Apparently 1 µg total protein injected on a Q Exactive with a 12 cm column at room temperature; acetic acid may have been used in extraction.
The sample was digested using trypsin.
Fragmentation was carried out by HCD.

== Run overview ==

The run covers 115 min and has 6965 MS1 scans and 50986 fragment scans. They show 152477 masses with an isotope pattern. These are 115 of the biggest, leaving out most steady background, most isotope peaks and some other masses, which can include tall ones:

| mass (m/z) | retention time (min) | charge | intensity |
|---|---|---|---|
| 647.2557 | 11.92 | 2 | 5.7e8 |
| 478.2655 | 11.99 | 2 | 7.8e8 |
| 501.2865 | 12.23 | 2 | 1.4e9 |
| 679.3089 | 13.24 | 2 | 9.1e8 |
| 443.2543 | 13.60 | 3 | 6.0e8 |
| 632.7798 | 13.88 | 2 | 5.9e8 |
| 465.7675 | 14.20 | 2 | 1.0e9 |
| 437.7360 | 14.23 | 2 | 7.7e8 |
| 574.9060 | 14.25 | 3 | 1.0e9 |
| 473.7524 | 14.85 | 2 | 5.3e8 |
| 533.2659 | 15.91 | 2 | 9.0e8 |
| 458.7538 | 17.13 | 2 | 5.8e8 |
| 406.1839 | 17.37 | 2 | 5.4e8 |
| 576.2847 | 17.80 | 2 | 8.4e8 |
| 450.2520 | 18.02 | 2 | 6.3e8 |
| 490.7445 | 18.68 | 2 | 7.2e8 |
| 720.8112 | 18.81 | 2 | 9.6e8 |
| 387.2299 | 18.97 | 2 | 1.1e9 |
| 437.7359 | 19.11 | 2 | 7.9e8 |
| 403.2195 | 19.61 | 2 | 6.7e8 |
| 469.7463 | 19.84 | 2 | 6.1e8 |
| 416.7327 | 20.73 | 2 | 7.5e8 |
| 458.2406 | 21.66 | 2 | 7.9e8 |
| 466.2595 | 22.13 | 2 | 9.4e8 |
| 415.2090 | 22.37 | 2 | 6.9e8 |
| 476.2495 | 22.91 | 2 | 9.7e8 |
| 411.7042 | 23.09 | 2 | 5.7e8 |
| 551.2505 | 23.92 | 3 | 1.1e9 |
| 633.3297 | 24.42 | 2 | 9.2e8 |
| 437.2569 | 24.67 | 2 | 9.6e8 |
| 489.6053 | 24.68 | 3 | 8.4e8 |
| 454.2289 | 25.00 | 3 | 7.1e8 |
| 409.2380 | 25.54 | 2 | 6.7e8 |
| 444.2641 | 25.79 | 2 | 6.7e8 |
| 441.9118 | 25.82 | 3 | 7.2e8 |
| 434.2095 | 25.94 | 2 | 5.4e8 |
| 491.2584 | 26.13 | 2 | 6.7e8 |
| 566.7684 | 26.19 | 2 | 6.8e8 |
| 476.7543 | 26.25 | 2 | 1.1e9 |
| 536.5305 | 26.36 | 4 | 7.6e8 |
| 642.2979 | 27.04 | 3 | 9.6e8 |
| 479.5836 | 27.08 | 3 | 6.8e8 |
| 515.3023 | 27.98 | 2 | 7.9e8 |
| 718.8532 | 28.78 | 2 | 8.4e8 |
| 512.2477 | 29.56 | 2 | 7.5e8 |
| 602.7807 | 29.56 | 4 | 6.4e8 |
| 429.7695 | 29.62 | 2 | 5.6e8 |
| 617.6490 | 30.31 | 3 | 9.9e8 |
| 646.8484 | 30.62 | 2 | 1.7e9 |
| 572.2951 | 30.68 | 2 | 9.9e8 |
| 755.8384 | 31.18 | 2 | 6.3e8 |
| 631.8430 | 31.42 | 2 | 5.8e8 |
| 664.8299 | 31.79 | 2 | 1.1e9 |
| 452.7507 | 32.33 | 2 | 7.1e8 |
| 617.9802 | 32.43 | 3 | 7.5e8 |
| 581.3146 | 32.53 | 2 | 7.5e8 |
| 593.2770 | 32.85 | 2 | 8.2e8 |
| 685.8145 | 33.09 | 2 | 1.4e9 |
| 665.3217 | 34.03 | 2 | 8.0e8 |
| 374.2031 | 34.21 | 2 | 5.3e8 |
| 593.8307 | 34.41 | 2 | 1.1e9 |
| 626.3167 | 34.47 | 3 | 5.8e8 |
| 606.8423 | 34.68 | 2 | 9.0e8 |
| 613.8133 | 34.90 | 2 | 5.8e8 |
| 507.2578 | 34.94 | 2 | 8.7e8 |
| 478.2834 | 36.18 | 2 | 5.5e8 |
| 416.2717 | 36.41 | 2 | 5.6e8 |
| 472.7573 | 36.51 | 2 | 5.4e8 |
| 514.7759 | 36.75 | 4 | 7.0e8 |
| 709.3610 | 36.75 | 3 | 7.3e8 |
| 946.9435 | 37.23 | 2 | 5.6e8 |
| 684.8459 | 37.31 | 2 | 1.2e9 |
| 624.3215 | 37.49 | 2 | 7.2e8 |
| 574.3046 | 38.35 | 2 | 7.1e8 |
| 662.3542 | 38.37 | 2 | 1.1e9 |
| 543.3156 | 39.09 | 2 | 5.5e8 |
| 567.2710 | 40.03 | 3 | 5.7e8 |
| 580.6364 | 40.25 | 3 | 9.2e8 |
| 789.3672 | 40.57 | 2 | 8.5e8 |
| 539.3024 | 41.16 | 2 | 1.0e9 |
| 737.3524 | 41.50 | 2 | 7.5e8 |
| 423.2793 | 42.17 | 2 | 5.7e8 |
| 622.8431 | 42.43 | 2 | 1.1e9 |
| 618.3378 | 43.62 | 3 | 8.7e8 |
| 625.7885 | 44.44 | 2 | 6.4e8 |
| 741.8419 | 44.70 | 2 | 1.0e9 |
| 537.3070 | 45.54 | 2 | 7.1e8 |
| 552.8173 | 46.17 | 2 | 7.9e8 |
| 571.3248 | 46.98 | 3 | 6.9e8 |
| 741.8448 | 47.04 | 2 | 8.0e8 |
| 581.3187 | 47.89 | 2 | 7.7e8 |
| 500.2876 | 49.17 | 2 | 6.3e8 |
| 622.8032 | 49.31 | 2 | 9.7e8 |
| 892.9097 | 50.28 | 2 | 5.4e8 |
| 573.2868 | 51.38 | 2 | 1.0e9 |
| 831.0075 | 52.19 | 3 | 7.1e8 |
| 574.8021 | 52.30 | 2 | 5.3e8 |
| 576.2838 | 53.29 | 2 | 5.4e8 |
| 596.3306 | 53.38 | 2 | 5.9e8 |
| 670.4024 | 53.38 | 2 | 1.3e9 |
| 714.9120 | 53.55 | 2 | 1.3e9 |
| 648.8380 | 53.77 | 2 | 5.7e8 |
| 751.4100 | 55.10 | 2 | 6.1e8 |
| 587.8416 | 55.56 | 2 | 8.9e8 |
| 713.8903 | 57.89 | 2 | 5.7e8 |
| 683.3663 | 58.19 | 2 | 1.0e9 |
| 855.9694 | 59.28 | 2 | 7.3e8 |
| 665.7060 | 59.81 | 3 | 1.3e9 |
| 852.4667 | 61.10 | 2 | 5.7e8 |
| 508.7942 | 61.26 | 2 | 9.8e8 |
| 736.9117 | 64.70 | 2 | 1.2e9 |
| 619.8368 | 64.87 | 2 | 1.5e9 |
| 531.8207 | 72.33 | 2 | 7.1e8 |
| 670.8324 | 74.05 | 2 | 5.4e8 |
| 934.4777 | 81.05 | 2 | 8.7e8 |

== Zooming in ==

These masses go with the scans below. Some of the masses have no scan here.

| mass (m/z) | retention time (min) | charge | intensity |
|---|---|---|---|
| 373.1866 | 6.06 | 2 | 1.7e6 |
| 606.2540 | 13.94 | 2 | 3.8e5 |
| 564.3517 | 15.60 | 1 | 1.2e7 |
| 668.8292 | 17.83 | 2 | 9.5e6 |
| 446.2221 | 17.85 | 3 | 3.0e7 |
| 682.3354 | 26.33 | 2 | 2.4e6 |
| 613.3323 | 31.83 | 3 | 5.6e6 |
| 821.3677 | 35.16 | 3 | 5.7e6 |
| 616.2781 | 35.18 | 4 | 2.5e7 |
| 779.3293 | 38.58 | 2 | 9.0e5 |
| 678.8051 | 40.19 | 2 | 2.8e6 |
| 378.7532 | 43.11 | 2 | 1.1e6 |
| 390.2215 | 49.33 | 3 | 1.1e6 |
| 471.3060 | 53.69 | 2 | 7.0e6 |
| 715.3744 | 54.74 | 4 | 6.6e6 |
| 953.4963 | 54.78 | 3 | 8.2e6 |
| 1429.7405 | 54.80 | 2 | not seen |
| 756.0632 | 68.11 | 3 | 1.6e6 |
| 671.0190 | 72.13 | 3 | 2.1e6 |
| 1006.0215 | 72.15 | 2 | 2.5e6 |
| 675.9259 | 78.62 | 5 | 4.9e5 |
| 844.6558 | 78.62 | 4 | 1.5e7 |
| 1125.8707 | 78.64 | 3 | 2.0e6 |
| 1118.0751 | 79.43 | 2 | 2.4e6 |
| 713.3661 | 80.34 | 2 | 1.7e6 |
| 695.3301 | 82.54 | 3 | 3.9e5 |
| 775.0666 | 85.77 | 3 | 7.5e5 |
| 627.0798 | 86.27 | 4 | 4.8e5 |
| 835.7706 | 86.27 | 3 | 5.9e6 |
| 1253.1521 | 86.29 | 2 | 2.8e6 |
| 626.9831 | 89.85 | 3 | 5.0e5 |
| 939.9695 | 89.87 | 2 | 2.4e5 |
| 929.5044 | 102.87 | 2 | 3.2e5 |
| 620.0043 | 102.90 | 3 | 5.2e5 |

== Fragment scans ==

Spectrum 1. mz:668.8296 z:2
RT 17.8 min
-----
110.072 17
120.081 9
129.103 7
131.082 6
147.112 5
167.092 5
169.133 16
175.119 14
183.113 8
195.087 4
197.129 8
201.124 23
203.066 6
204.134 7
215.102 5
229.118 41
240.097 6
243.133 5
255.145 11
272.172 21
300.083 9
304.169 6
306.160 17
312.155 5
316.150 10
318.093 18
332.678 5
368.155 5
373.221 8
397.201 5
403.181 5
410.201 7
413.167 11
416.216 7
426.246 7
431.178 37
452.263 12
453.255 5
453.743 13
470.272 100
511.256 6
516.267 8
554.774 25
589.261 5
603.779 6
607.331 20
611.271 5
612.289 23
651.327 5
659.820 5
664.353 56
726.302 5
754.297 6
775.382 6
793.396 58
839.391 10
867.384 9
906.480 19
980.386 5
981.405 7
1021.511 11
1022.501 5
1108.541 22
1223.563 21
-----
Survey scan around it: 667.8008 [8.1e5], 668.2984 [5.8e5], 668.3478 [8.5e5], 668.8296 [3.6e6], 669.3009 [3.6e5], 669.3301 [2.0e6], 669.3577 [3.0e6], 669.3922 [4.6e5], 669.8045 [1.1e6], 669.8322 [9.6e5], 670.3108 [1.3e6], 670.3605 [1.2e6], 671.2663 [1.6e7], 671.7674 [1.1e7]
Peptide call: IDSDIEGHPTPR (confidence 0.99)
Assignments:
y4	470.27
y7	793.40
y6	664.35
b2	229.12
b4	431.18
y10++	554.77
a2	201.12
y11++	612.29
y10	1108.54
y11	1223.56
y2	272.17
y5	607.33
y8	906.48
int. DSD	318.09
immonium H	110.07
y1	175.12
y8++	453.74
y4-H2O	452.26
y9	1021.51
b4-H2O	413.17
y2-NH3	255.15
a8	839.39
b3	316.15
b8	867.38
int. DSD-H2O	300.08
y3	373.22
int. DS	203.07
y11-NH3++	603.78
y7-H2O	775.38
y9++	511.26
int. IE	243.13
p-H2O++	659.82
y7++	397.20
int. GH-CO	167.09
y6++	332.68
a4	403.18
int. GH	195.09

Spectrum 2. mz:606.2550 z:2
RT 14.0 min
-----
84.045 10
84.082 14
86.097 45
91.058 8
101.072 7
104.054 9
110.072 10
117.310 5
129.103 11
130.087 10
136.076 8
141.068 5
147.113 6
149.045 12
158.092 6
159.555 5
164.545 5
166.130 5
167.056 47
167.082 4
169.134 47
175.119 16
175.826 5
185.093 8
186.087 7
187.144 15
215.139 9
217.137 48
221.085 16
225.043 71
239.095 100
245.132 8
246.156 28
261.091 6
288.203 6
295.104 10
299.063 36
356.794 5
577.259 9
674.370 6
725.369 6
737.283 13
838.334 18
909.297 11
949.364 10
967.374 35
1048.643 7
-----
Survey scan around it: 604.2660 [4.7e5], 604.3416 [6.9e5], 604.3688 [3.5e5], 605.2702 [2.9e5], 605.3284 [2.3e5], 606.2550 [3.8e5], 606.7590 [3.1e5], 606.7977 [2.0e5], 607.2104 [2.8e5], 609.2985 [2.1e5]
Peptide call: LMETC[+57.0215]SEDAR (confidence 0.99)
Assignments:
a2	217.14
immonium L/I	86.10
y8	967.37
y2	246.16
y7	838.33
y1	175.12
y6	737.28
y8-H2O	949.36
immonium E-H2O	84.05
immonium M	104.05
y5	577.26
b2	245.13
y1-NH3	158.09

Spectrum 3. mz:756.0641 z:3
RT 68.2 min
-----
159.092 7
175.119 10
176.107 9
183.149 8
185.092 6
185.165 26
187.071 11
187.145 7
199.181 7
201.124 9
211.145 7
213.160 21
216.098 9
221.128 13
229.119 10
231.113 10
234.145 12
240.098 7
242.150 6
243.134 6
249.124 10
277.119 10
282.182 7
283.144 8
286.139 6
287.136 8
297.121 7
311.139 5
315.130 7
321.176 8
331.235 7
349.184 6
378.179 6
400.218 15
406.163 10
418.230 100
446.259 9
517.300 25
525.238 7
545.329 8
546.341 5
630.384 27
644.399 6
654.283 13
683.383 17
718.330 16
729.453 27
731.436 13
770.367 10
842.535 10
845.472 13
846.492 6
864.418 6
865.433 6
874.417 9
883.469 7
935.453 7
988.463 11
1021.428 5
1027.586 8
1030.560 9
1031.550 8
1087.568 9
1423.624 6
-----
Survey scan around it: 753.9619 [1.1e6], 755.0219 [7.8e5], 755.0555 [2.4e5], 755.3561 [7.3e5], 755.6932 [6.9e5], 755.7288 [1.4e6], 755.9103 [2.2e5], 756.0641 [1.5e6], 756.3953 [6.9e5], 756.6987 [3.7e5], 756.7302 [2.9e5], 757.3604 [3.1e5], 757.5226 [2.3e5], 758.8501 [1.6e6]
Peptide call: FTFEEPLASSGEQLVIVPSSK selected as M+1 (confidence 0.99)
Assignments:
y4	418.23
y7	729.45
y6	630.38
int. LV-CO	185.17
y5	517.30
int. LV	213.16
y4-H2O	400.22
b5	654.28
a2	221.13
y2	234.15
int. GE	187.07
int. FE	277.12
int. FEE	406.16
b2	249.12
y8	842.54
b2-H2O	231.11
int. PL-CO	183.15
y3	321.18
b8	935.45
int. PLA	282.18
b4	525.24
int. PL	211.15
int. GEQ-H2O	297.12
int. GEQ	315.13
int. QL	242.15
b7	864.42
b13	1423.62
b3-H2O	378.18
int. PS	185.09

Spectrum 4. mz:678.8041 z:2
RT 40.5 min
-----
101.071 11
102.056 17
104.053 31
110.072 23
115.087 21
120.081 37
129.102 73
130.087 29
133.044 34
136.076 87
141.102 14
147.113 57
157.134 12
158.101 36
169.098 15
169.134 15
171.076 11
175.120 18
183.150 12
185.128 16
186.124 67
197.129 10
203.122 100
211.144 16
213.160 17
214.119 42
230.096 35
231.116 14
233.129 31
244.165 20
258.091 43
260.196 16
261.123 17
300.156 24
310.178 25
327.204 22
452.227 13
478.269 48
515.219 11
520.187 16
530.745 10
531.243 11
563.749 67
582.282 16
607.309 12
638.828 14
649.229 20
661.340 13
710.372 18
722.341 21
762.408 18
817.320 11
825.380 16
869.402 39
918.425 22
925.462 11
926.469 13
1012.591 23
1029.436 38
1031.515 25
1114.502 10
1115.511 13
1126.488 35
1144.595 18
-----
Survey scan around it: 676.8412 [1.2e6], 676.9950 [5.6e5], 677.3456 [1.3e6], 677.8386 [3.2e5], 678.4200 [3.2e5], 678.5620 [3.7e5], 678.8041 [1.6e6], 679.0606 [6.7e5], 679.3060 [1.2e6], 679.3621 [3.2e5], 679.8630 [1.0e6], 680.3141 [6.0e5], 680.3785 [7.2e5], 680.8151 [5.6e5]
Peptide call: MVPC[+57.0215]FDEPAYK (confidence 0.99)
Assignments:
a2	203.12
immonium Y	136.08
y1-H2O	129.10
y9++	563.75
y1	147.11
y4	478.27
y7	869.40
y8	1029.44
immonium F	120.08
y9	1126.49
immonium C(cam)	133.04
immonium M	104.05
y1-NH3	130.09
y2	310.18
y6	722.34
int. PC[+57.0215]FDE	649.23
immonium E	102.06
int. PC[+57.0215]FD	520.19
b2	231.12
y5	607.31
y8++	515.22

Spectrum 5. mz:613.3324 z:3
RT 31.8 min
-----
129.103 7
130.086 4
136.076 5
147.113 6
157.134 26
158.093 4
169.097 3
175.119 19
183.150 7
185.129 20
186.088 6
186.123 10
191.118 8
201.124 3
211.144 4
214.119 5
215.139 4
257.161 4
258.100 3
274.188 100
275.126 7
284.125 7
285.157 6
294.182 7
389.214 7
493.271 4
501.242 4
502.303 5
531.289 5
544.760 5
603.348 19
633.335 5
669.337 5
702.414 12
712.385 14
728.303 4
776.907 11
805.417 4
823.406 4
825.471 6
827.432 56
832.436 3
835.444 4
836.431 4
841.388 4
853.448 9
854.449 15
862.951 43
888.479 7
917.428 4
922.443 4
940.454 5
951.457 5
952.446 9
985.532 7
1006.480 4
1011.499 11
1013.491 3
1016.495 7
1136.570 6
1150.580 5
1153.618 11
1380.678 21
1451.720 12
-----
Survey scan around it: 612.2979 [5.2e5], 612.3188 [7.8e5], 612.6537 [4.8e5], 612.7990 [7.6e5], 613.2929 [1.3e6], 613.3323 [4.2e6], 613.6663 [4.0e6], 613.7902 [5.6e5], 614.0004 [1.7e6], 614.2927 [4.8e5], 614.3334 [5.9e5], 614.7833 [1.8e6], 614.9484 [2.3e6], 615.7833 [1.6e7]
Peptide call: IATENRPAPGEVTIDVR (confidence 0.99)
Assignments:
y2	274.19
y15++	827.43
y16++	862.95
a2	157.13
b2	185.13
y1	175.12
y5	603.35
y13++	712.39
y6	702.41
y14++	776.91
y11	1153.62
b8	853.45
int. PGE	284.13
y8	888.48
y3	389.21
y9	985.53
b11	1136.57
y4	502.30
int. TENR	501.24
y2-NH3	257.16
y9++	493.27
b8-NH3	836.43
y1-NH3	158.09
int. TI	215.14
b8-H2O	835.44
int. VT	201.12
int. PA	169.10
b16++	832.44

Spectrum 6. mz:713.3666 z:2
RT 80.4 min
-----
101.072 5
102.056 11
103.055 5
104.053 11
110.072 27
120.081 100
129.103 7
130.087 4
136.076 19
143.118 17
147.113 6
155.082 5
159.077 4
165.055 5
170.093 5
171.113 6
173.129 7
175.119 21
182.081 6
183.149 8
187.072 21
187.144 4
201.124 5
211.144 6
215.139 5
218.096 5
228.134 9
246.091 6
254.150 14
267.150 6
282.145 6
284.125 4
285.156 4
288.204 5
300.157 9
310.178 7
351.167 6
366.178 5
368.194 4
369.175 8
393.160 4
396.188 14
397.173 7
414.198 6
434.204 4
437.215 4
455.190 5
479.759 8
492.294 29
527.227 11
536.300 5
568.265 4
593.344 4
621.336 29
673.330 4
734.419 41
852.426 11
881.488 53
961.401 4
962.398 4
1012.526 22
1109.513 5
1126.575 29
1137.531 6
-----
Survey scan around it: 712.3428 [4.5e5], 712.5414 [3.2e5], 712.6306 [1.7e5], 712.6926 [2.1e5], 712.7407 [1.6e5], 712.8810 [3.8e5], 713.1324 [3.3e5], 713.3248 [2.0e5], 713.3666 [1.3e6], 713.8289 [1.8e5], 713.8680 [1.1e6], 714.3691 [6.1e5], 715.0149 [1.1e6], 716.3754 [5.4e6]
Peptide call: EGINMFLEGFIR (confidence 0.99)
Assignments:
immonium F	120.08
y7	881.49
y6	734.42
y9	1126.58
y4	492.29
y5	621.34
y8	1012.53
y1	175.12
b2	187.07
int. GI-CO	143.12
b4-H2O	396.19
b5-H2O	527.23
a1	102.06
immonium M	104.05
int. IN	228.13
b3	300.16
b4-NH3	397.17
int. NM	246.09
int. GI	171.11
b3-H2O	282.15
b4	414.20
int. NM-CO	218.10
y2	288.20
int. GIN	285.16
a2	159.08
int. NMF	393.16

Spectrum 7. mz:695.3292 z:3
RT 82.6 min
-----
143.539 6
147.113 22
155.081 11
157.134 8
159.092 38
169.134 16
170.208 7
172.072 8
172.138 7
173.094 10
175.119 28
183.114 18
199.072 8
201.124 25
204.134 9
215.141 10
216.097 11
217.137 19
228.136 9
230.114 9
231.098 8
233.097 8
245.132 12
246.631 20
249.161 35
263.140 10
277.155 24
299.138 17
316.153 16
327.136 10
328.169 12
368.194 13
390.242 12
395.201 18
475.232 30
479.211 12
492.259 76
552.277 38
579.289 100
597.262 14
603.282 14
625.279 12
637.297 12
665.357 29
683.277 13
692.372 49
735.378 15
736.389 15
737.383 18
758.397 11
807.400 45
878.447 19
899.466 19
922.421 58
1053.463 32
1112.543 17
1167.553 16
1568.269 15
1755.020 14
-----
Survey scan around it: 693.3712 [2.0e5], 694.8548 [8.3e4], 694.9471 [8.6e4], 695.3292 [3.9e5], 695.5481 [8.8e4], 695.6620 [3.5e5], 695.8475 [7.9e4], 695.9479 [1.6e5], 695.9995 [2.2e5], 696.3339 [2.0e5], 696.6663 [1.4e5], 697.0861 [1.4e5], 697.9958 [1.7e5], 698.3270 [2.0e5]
Peptide call: YYDSLYLLMDDISPGYR (confidence 0.99)
Assignments:
y5	579.29
y4	492.26
y8	922.42
y6	692.37
y7	807.40
int. LY-CO	249.16
y9	1053.46
y4-NH3	475.23
y1	175.12
int. SL	201.12
int. LY	277.16
y4++	246.63
int. LM-CO	217.14
int. SL-H2O	183.11
y3	395.20
a2	299.14
int. LM	245.13
int. YDSL	479.21
int. PG	155.08
b2	327.14

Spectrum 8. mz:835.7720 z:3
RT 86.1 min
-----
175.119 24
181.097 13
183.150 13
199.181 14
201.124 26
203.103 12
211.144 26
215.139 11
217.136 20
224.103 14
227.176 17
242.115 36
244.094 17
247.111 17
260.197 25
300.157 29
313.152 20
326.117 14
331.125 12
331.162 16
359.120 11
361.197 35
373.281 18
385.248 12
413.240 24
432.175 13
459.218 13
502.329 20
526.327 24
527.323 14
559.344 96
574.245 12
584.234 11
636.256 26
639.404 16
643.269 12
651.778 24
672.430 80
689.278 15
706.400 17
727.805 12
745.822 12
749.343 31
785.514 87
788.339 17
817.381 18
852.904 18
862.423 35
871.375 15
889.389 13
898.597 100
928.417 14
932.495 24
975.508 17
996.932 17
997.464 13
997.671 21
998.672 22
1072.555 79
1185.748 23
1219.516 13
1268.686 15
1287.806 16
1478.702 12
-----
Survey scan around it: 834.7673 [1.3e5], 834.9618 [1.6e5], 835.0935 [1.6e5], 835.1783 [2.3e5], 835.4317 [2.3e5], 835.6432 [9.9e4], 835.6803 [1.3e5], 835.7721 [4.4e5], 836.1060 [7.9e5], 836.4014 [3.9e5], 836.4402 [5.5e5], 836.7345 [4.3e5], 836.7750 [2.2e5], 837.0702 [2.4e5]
Peptide call: ASTAQDDVTGDGTTSTVLLIGELLK (confidence 0.99)
Assignments:
y8	898.60
y5	559.34
y7	785.51
y6	672.43
b3-H2O	242.12
int. IGE	300.16
int. VT	201.12
y2	260.20
int. LIGE	413.24
y11	1185.75
y9 iso1	998.67
y9	997.67
b4-H2O	313.15
y4	502.33
y3	373.28
b8	788.34
int. LL	227.18
int. QD	244.09
b4	331.16
b9-H2O	871.38
b7	689.28
int. LL-CO	199.18
b10-H2O	928.42
b9	889.39
b5	459.22
b13	1219.52
int. TGDG	331.13
b6	574.25
int. TT	203.10
int. QDD	359.12
Likely interfering peptide: IMDC[+57.0215]PADLIYNEPLLIC[+57.0215]DWR [z=3] - y1 175.12, y2 361.20, y4 636.26, y5 749.34, y6 862.42, y7 975.51

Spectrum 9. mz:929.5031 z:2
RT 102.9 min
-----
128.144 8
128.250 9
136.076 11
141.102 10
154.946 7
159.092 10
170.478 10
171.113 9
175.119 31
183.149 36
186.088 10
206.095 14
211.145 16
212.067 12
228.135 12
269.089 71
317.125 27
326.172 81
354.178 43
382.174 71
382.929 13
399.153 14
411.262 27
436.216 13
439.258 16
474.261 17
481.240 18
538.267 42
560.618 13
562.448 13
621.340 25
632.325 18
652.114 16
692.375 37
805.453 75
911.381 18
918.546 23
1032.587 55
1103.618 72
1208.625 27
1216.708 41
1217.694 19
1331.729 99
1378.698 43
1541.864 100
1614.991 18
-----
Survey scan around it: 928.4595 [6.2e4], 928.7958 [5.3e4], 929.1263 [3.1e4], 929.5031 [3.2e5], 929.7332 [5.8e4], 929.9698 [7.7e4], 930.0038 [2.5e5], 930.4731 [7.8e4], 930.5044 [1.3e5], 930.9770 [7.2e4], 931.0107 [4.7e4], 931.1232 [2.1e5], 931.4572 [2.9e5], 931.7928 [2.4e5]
Peptide call: MGQPIDIANIIAFLADR (confidence 0.99)
Assignments:
y14	1541.86
y12	1331.73
int. PID	326.17
y7	805.45
y10	1103.62
y9	1032.59
y11	1216.71
y6	692.38
int. PI-CO	183.15
y1	175.12
b3	317.13
y5	621.34
y8	918.55
y4	474.26
int. PIDI	439.26
int. PI	211.15
int. NI	228.14
int. GQ	186.09

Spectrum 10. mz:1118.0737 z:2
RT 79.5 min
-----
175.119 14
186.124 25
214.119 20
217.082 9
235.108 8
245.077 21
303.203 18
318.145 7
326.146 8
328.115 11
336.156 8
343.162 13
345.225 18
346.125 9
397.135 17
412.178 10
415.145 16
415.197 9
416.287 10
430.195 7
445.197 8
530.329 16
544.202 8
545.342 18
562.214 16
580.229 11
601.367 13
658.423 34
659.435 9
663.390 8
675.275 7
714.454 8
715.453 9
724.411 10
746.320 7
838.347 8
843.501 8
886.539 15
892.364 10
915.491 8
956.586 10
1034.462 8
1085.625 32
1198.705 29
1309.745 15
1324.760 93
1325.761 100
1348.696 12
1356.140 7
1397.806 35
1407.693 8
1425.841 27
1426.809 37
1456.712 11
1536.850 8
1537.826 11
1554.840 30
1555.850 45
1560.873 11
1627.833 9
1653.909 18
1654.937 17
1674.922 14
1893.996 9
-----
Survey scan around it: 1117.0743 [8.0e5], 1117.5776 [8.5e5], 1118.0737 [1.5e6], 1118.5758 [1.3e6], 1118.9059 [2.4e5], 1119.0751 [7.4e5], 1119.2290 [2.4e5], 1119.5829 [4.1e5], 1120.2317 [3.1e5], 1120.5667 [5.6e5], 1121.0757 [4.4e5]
Peptide call: NVESMNYAQIELELANLGVK (confidence 0.99)
Assignments:
y13	1397.81
y10	1085.63
y11	1198.71
a2	186.12
b2	214.12
y3	303.20
y5	530.33
y12-NH3	1309.75
y15	1674.92
b3	343.16
y6	601.37
y14	1560.87
b4-H2O	412.18
y4	416.29
y9	956.59
b8-NH3	892.36
b7	838.35
b5-NH3	544.20
y7	714.45
y8	843.50
b4	430.20
b6	675.28

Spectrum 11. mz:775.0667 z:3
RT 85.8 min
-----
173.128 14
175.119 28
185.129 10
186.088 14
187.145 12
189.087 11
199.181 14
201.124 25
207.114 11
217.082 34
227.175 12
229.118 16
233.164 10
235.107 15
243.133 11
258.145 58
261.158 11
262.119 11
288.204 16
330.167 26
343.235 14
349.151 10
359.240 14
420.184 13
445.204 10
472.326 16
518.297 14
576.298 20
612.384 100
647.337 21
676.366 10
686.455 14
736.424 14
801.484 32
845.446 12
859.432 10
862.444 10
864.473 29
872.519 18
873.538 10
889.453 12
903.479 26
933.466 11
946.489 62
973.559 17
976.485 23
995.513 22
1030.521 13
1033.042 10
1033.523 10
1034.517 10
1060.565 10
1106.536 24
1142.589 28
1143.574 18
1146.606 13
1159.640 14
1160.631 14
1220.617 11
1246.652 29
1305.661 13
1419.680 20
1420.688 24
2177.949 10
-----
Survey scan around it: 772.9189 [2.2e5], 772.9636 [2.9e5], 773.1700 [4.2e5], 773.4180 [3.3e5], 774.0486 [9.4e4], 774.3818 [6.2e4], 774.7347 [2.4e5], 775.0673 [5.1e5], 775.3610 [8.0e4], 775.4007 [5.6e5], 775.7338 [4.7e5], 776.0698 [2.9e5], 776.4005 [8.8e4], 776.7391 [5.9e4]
Peptide call: SGLISFNALNYFMHDPILNR selected as M+1 (confidence 0.98)
Assignments:
y5	612.38
b3	258.15
y7	864.47
y1	175.12
y9	1142.59
y11 iso1	1420.69
y16++	976.49
y8	995.51
y11	1419.68
y10	1305.66
y14++	859.43
int. SFN	349.15
Likely interfering peptide: IPTVFSAEGQFSLGLEETELR [z=3] - y2 288.20, y4 518.30, y5 647.34, b8 845.45, y8 946.49, b10 1030.52, y10 1146.61

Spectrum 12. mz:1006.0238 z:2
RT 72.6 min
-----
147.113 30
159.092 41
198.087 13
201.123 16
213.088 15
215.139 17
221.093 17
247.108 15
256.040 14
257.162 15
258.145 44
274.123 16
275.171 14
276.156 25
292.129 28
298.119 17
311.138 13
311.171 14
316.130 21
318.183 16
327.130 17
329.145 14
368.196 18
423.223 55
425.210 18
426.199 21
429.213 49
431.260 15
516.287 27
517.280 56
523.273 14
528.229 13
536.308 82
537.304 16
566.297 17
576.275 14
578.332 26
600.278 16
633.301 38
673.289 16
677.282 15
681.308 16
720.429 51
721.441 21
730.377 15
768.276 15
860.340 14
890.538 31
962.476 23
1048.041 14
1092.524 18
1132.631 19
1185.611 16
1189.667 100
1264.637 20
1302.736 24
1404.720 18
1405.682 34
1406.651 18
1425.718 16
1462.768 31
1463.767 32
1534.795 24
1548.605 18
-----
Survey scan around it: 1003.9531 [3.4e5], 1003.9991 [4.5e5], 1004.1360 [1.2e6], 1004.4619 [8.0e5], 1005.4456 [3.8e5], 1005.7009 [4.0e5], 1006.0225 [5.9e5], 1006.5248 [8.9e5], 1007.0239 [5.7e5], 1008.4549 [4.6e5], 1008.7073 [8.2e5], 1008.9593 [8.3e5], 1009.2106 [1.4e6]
Peptide call: YGIGSAC[+57.0215]IGGGQGIAILFEK (confidence 0.99)
Assignments:
y12	1189.67
y4	536.31
y3	423.22
y6	720.43
y2-H2O	258.15
y14 iso1	1463.77
y8	890.54
y14	1462.77
y1	147.11
y2	276.16
y13	1302.74
y11	1132.63
b2	221.09

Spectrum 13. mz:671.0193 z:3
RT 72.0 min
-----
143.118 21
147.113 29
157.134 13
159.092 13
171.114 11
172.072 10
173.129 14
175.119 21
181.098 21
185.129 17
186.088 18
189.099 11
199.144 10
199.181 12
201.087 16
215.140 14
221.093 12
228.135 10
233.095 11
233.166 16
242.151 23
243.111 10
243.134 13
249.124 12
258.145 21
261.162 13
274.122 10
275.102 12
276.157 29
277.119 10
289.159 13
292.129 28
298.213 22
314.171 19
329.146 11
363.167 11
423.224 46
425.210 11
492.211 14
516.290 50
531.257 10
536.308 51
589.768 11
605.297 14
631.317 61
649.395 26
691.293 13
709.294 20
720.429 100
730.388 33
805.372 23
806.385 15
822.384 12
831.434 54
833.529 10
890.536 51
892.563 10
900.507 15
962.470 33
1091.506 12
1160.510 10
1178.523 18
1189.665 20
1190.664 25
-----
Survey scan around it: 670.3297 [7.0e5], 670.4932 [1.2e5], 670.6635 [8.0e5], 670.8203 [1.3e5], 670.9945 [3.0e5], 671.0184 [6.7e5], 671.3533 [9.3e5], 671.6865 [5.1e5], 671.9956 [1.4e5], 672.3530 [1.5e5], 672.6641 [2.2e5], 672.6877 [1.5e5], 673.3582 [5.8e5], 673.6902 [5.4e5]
Same neutral mass as scan 12, in a different charge state. The peaks in common include that scan's b2, y1, y2, y3, y4, y6, y8 and y12.
Peptide call: YGIGSAC[+57.0215]IGGGQGIAILFEK (confidence 0.99)
Assignments:
y6	720.43
y8	890.54
y4	536.31
y3	423.22
y2	276.16
y1	147.11
y5	649.40
y12 iso1	1190.66
int. GIA	242.15
int. IAI	298.21
y2-H2O	258.15
y12	1189.67
b7	709.29
b13	1178.52
b7-H2O	691.29
b2	221.09
b8	822.38
int. GGG	172.07
int. GGQ	243.11
b13-H2O	1160.51
int. GIG	228.14
b6-H2O	531.26

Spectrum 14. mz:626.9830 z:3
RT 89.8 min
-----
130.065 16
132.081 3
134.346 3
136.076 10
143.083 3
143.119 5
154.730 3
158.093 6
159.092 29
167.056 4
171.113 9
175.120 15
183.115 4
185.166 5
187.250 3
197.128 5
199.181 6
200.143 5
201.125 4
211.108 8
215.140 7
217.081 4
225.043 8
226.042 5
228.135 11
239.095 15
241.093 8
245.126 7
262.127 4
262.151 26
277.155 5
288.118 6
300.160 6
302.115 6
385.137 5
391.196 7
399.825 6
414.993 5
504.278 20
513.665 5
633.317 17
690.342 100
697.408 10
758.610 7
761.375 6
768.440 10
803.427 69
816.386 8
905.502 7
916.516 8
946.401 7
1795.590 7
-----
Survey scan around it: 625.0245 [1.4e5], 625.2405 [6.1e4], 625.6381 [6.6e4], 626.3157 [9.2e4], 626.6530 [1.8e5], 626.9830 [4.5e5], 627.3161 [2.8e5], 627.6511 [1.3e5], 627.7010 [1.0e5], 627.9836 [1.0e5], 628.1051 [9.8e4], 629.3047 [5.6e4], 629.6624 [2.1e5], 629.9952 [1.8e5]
Peptide call: LNSEAFDWLLGEIESR (confidence 0.99)
Assignments:
y6	690.34
y7	803.43
immonium W	159.09
y2	262.15
y4	504.28
y5	633.32
y1	175.12
b2	228.14
int. LG	171.11
b2-NH3	211.11
y8	916.52
b8-NH3	946.40
y2-NH3	245.13
y3	391.20
y1-NH3	158.09
int. DW	302.12
int. SEA	288.12
int. LG-CO	143.12
a2	200.14
int. SE	217.08

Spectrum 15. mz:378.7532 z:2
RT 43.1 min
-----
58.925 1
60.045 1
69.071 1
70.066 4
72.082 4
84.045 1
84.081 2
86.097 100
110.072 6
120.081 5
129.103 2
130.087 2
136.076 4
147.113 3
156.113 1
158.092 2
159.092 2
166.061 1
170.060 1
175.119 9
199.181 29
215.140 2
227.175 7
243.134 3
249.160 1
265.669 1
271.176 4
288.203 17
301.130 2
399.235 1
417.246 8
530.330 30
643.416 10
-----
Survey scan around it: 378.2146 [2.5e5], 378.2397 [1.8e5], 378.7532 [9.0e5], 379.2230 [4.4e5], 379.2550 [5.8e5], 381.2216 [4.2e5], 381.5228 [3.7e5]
Peptide call: LLIAAQK (confidence 0.25); or IILAAQK (confidence 0.25); or LLQAIAK (confidence 0.10)
Assignments, assuming the first:
immonium L/I	86.10
y5	530.33
a2	199.18
y6	643.42
y4	417.25
b2	227.18
y1	147.11
immonium K-NH3	84.08
y1-H2O	129.10
y1-NH3	130.09
immonium Q-NH3	84.05
y5++	265.67
y4-H2O	399.24

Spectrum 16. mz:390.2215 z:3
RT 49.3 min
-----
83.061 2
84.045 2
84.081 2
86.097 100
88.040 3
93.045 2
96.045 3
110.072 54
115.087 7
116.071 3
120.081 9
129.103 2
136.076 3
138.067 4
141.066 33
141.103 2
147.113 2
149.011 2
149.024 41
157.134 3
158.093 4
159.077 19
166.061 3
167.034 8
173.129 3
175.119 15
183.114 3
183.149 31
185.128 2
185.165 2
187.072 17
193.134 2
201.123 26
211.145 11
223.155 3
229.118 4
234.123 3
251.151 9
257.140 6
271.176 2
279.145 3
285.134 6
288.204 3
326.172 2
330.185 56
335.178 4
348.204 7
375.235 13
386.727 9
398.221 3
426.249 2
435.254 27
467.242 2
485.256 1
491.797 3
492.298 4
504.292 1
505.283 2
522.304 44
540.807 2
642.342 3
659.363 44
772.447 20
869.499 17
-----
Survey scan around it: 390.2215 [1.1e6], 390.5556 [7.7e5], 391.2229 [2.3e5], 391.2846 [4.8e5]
Peptide call: ADLPLHFSIR (confidence 0.99)
Assignments:
immonium L/I	86.10
y5++	330.19
immonium H	110.07
y4	522.30
y5	659.36
int. LP-CO	183.15
y7++	435.25
int. SI	201.12
y6	772.45
a2	159.08
y7	869.50
b2	187.07
y1	175.12
y3	375.24
int. LP	211.15
y6++	386.73
immonium F	120.08
int. LH	251.15
int. PLH	348.20
int. HF	285.13
int. HF-CO	257.14
int. DL	229.12
y1-NH3	158.09
y8++ iso1	492.30
int. SI-H2O	183.11
immonium D	88.04
y8++	491.80
y5-NH3	642.34
int. LHF	398.22
int. LH-CO	223.16
y2	288.20
int. SI-CO	173.13
y7-H2O++	426.25
y4-NH3	505.28
y2-NH3	271.18
int. DLP	326.17
y4-H2O	504.29

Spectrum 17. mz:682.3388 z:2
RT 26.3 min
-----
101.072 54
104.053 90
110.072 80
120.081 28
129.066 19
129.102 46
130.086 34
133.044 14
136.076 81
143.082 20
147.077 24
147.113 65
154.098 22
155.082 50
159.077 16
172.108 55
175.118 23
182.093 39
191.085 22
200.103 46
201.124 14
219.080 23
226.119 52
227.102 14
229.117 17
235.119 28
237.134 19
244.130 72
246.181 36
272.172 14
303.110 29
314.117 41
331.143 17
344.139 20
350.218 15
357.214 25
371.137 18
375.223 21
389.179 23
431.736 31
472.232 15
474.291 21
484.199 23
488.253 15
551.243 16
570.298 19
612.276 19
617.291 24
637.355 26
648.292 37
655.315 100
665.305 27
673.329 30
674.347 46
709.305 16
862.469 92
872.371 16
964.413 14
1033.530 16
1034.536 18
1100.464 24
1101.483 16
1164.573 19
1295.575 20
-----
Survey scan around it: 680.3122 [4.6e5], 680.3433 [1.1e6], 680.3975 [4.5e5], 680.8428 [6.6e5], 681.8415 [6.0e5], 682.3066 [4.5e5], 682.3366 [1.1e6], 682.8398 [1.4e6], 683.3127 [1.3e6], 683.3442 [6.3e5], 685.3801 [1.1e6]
Peptide call: QAMGNPQYVEVK (confidence 0.99)
Assignments:
y7	862.47
immonium M	104.05
immonium Y	136.08
y1	147.11
a2	172.11
a1	101.07
int. PQ	226.12
b2	200.10
y1-H2O	129.10
b3-NH3	314.12
b2-H2O	182.09
y2	246.18
y1-NH3	130.09
y7++	431.74
p-H2O++	673.33
int. MGN	303.11
y5	637.36
y3-H2O	357.21
int. PQYVE	617.29
b5-H2O	484.20
int. PQY	389.18
y4	474.29
y3	375.22
y10	1164.57
y9 iso1	1034.54
b4-NH3	371.14
int. VE	229.12
b3	331.14
b7-H2O	709.31
b8-H2O	872.37
y9	1033.53
int. PQYV	488.25
int. VE-CO	201.12

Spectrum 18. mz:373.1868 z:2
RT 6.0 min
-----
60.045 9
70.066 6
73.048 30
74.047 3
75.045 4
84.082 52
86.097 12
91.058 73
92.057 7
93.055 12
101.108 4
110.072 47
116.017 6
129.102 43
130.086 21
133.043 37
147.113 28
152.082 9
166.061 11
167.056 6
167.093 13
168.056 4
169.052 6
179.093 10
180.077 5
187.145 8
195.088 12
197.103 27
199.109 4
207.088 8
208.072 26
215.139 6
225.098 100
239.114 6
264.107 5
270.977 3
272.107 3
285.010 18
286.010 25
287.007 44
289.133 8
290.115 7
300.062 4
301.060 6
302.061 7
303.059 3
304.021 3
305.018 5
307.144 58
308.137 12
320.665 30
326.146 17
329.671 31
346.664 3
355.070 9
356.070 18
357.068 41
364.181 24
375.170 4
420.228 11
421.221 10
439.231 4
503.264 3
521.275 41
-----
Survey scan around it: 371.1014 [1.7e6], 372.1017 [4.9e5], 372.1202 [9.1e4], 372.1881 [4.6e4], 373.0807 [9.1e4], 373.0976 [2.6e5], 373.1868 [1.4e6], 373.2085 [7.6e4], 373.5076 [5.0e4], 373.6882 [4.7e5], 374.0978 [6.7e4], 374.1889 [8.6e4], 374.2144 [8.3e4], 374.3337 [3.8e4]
Peptide call: SHGVMSK (confidence 0.45)
Assignments:
b2	225.10
immonium K-NH3	84.08
immonium H	110.07
y1-H2O	129.10
y5	521.28
y6++	329.67
y6-H2O++	320.67
y1	147.11
a2	197.10
p-H2O++	364.18
y1-NH3	130.09
a1	60.05
b2-H2O	207.09
b3-H2O	264.11
immonium K	101.11
int. GVMS	375.17
y5-H2O	503.26

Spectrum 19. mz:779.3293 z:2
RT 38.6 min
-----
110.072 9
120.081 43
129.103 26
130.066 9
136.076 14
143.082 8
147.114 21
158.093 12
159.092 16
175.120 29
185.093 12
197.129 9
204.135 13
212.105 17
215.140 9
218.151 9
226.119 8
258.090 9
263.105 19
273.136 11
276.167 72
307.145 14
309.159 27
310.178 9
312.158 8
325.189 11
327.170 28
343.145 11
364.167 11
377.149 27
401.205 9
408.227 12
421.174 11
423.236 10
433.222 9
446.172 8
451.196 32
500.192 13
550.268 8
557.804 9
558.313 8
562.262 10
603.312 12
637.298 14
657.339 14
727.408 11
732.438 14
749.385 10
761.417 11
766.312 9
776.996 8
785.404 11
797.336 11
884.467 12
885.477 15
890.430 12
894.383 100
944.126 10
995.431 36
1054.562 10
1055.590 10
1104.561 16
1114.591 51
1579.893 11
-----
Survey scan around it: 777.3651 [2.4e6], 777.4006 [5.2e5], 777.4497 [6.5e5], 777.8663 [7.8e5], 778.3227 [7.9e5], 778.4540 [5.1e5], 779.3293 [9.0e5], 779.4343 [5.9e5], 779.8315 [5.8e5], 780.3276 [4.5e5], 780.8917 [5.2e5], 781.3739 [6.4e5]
Peptide call: FDNWTPC[+57.0215]SVSC[+57.0215]GK (confidence 0.99)
Assignments:
y8	894.38
immonium F	120.08
y9	995.43
y4	451.20
b3	377.15
y1-H2O	129.10
y1	147.11
b2	263.11
immonium W	159.09
y6	637.30
y2	204.14
y3	364.17
y7	797.34
y5	550.27
int. TPC[+57.0215]S	446.17

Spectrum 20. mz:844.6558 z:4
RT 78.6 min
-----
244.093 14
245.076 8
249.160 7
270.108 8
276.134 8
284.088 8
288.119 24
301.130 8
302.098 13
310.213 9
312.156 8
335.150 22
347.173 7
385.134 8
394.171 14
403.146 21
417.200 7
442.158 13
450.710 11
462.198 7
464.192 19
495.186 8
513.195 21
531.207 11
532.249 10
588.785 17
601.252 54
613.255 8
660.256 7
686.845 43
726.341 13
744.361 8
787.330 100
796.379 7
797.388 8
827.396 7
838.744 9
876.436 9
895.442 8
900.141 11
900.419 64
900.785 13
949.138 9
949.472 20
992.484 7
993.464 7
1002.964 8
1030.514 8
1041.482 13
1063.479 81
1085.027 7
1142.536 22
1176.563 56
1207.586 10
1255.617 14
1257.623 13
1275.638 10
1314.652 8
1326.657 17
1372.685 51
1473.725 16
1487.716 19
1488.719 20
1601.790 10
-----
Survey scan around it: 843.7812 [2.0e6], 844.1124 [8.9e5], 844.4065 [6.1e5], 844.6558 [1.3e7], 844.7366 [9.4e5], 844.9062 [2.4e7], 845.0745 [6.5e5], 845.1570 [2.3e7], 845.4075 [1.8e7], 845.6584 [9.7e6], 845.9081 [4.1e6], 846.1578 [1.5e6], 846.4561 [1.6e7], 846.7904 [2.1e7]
Peptide call: TGEDGAFALTGSTHELTSIDPVLYIWHEC[+57.0215]R (confidence 0.99)
Assignments:
y5	787.33
y7	1063.48
y6	900.42
y8	1176.56
y4	601.25
y10	1372.69
y10++	686.85
b3	288.12
y2	335.15
b4	403.15
b6-H2O	513.20
y11 iso1	1488.72
y24+++ iso1	949.47
y11	1487.72
y3	464.19
y8++	588.79
int. DGA	244.09
y5++	394.17
int. GED	302.10
b5-H2O	442.16
b6	531.21
y6++	450.71
y9	1275.64
y7++	532.25
int. PVL	310.21
y21+++	838.74
y24+++	949.14
y22+++	876.44
int. GED-H2O	284.09
int. DPV	312.16
y4++	301.13
y11++	744.36
int. GAF	276.13
b4-H2O	385.13
b3-H2O	270.11
int. ED	245.08
int. TSID	417.20
b20-H2O++	993.46
int. GAFA	347.17

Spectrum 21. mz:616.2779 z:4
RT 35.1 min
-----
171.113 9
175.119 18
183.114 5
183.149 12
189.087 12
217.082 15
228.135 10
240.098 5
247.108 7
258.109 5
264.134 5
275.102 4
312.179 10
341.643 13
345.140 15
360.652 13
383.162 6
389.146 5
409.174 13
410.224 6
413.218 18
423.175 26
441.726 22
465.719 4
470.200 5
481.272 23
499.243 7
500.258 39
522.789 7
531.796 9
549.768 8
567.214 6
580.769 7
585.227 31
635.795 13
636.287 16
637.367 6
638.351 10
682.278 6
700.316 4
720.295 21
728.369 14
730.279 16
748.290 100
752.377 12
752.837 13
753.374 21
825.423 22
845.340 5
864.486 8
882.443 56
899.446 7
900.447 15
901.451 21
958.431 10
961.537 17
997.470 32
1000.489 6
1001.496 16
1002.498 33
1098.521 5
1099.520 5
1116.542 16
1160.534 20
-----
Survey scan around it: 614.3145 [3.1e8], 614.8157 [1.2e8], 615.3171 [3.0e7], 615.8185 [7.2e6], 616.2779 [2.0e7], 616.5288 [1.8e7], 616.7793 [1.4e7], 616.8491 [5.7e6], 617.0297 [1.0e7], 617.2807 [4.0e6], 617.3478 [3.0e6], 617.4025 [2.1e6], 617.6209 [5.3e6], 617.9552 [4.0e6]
Peptide call: SSAHSDYPISEQYDGPLDSTHR (confidence 0.99)
Assignments:
b7	748.29
y8	882.44
y4	500.26
y9	997.47
b6	585.23
b8++	423.18
y8++	441.73
y7	825.42
a7	720.30
y10	1160.53
y1	175.12
b7-H2O	730.28
y11-NH3++	636.29
int. SE	217.08
int. SEQ	345.14
y6	728.37
y13++	752.84
y11-H2O++	635.80
int. ST	189.09
y2	312.18
b9	958.43
y10++	580.77
y9++	499.24
b6-H2O	567.21
int. EQ-H2O	240.10
b8	845.34
b5	470.20
int. EQ	258.11
y12-H2O++	700.32

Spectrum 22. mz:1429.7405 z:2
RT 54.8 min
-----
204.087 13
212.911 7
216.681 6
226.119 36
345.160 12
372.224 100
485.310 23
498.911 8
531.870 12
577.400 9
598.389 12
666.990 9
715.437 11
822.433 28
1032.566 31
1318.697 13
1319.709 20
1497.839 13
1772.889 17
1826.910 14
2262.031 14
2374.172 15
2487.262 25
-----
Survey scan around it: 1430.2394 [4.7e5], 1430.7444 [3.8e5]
Peptide call: AIC[+57.0215]LLNHPIPNTNDAQSC[+57.0215]QIIIPQK (confidence 0.90)
Assignments:
y3	372.22
int. PQ	226.12
b9	1032.57
b7	822.43
b22	2487.26
y4	485.31
b16	1772.89
b21	2374.17
y16	1826.91
b3	345.16
y5	598.39

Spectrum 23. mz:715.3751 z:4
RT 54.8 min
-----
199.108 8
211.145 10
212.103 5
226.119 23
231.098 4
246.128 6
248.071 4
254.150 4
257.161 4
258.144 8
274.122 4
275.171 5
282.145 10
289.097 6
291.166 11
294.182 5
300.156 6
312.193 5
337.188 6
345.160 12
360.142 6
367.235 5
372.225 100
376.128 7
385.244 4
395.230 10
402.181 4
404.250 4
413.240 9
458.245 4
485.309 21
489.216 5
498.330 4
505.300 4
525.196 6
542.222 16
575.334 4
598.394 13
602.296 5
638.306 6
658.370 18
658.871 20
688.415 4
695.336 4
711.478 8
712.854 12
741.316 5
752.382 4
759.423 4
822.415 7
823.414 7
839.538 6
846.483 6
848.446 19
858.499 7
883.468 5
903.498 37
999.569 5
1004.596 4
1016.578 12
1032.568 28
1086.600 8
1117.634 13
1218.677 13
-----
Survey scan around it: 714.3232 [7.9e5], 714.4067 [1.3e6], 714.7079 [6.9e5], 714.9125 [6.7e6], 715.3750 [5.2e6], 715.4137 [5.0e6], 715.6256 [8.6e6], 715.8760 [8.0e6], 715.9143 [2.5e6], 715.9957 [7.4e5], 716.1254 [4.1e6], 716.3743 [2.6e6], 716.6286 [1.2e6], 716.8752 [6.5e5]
Same neutral mass as scan 22, in a different charge state and at about the same time. Recurring here: that scan's b3, b9, y3, y4 and y5.
Peptide call: AIC[+57.0215]LLNHPIPNTNDAQSC[+57.0215]QIIIPQK (confidence 0.99)
Assignments:
y3	372.23
b9	1032.57
y4	485.31
int. PNTND	542.22
y5	598.39
b3	345.16
y9	1086.60
y2-NH3	258.14
y6	711.48
int. QSC[+57.0215]	376.13
y7	839.54
y8	999.57
y2	275.17
int. SC[+57.0215]QI	489.22
y2-H2O	257.16
int. C[+57.0215]QI	402.18
b4	458.25
Likely interfering peptide: IPTTIGMPLTISGK [z=2] - b2 211.15, y3 291.17, b3 312.19, y4 404.25, b4 413.24, y5 505.30, y8 846.48, y9 903.50, y10 1016.58, y11 1117.63, y12 1218.68

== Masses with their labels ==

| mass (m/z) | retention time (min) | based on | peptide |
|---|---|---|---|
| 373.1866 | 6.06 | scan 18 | SHGVMSK (only a guess) |
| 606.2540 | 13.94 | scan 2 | LMETC[+57.0215]SEDAR |
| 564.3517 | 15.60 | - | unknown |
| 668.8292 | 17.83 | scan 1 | IDSDIEGHPTPR |
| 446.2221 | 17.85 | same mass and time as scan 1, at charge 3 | IDSDIEGHPTPR |
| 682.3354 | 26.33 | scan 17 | QAMGNPQYVEVK |
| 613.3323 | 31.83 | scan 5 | IATENRPAPGEVTIDVR |
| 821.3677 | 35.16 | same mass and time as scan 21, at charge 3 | SSAHSDYPISEQYDGPLDSTHR |
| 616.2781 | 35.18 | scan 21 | SSAHSDYPISEQYDGPLDSTHR |
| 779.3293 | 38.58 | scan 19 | FDNWTPC[+57.0215]SVSC[+57.0215]GK |
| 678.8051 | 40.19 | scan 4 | MVPC[+57.0215]FDEPAYK |
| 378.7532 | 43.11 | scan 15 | LLIAAQK (only a guess) |
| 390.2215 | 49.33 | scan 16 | ADLPLHFSIR |
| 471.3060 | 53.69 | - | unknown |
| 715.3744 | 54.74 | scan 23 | AIC[+57.0215]LLNHPIPNTNDAQSC[+57.0215]QIIIPQK |
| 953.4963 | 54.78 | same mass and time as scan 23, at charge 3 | AIC[+57.0215]LLNHPIPNTNDAQSC[+57.0215]QIIIPQK |
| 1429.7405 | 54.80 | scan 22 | AIC[+57.0215]LLNHPIPNTNDAQSC[+57.0215]QIIIPQK |
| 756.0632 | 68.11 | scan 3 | FTFEEPLASSGEQLVIVPSSK selected as M+1 |
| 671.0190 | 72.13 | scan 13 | YGIGSAC[+57.0215]IGGGQGIAILFEK |
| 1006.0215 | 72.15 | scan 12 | YGIGSAC[+57.0215]IGGGQGIAILFEK |
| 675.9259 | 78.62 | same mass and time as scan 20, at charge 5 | TGEDGAFALTGSTHELTSIDPVLYIWHEC[+57.0215]R |
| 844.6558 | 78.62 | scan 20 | TGEDGAFALTGSTHELTSIDPVLYIWHEC[+57.0215]R |
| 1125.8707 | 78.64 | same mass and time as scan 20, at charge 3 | TGEDGAFALTGSTHELTSIDPVLYIWHEC[+57.0215]R |
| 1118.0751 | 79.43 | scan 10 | NVESMNYAQIELELANLGVK |
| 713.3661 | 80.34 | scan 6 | EGINMFLEGFIR |
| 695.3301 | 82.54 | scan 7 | YYDSLYLLMDDISPGYR |
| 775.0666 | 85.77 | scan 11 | SGLISFNALNYFMHDPILNR selected as M+1 |
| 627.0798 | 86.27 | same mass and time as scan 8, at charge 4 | ASTAQDDVTGDGTTSTVLLIGELLK |
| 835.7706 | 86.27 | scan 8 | ASTAQDDVTGDGTTSTVLLIGELLK |
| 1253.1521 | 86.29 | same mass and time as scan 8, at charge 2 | ASTAQDDVTGDGTTSTVLLIGELLK |
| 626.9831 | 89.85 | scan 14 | LNSEAFDWLLGEIESR |
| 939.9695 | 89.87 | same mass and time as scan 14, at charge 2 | LNSEAFDWLLGEIESR |
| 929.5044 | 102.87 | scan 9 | MGQPIDIANIIAFLADR |
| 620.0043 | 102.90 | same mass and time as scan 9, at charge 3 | MGQPIDIANIIAFLADR |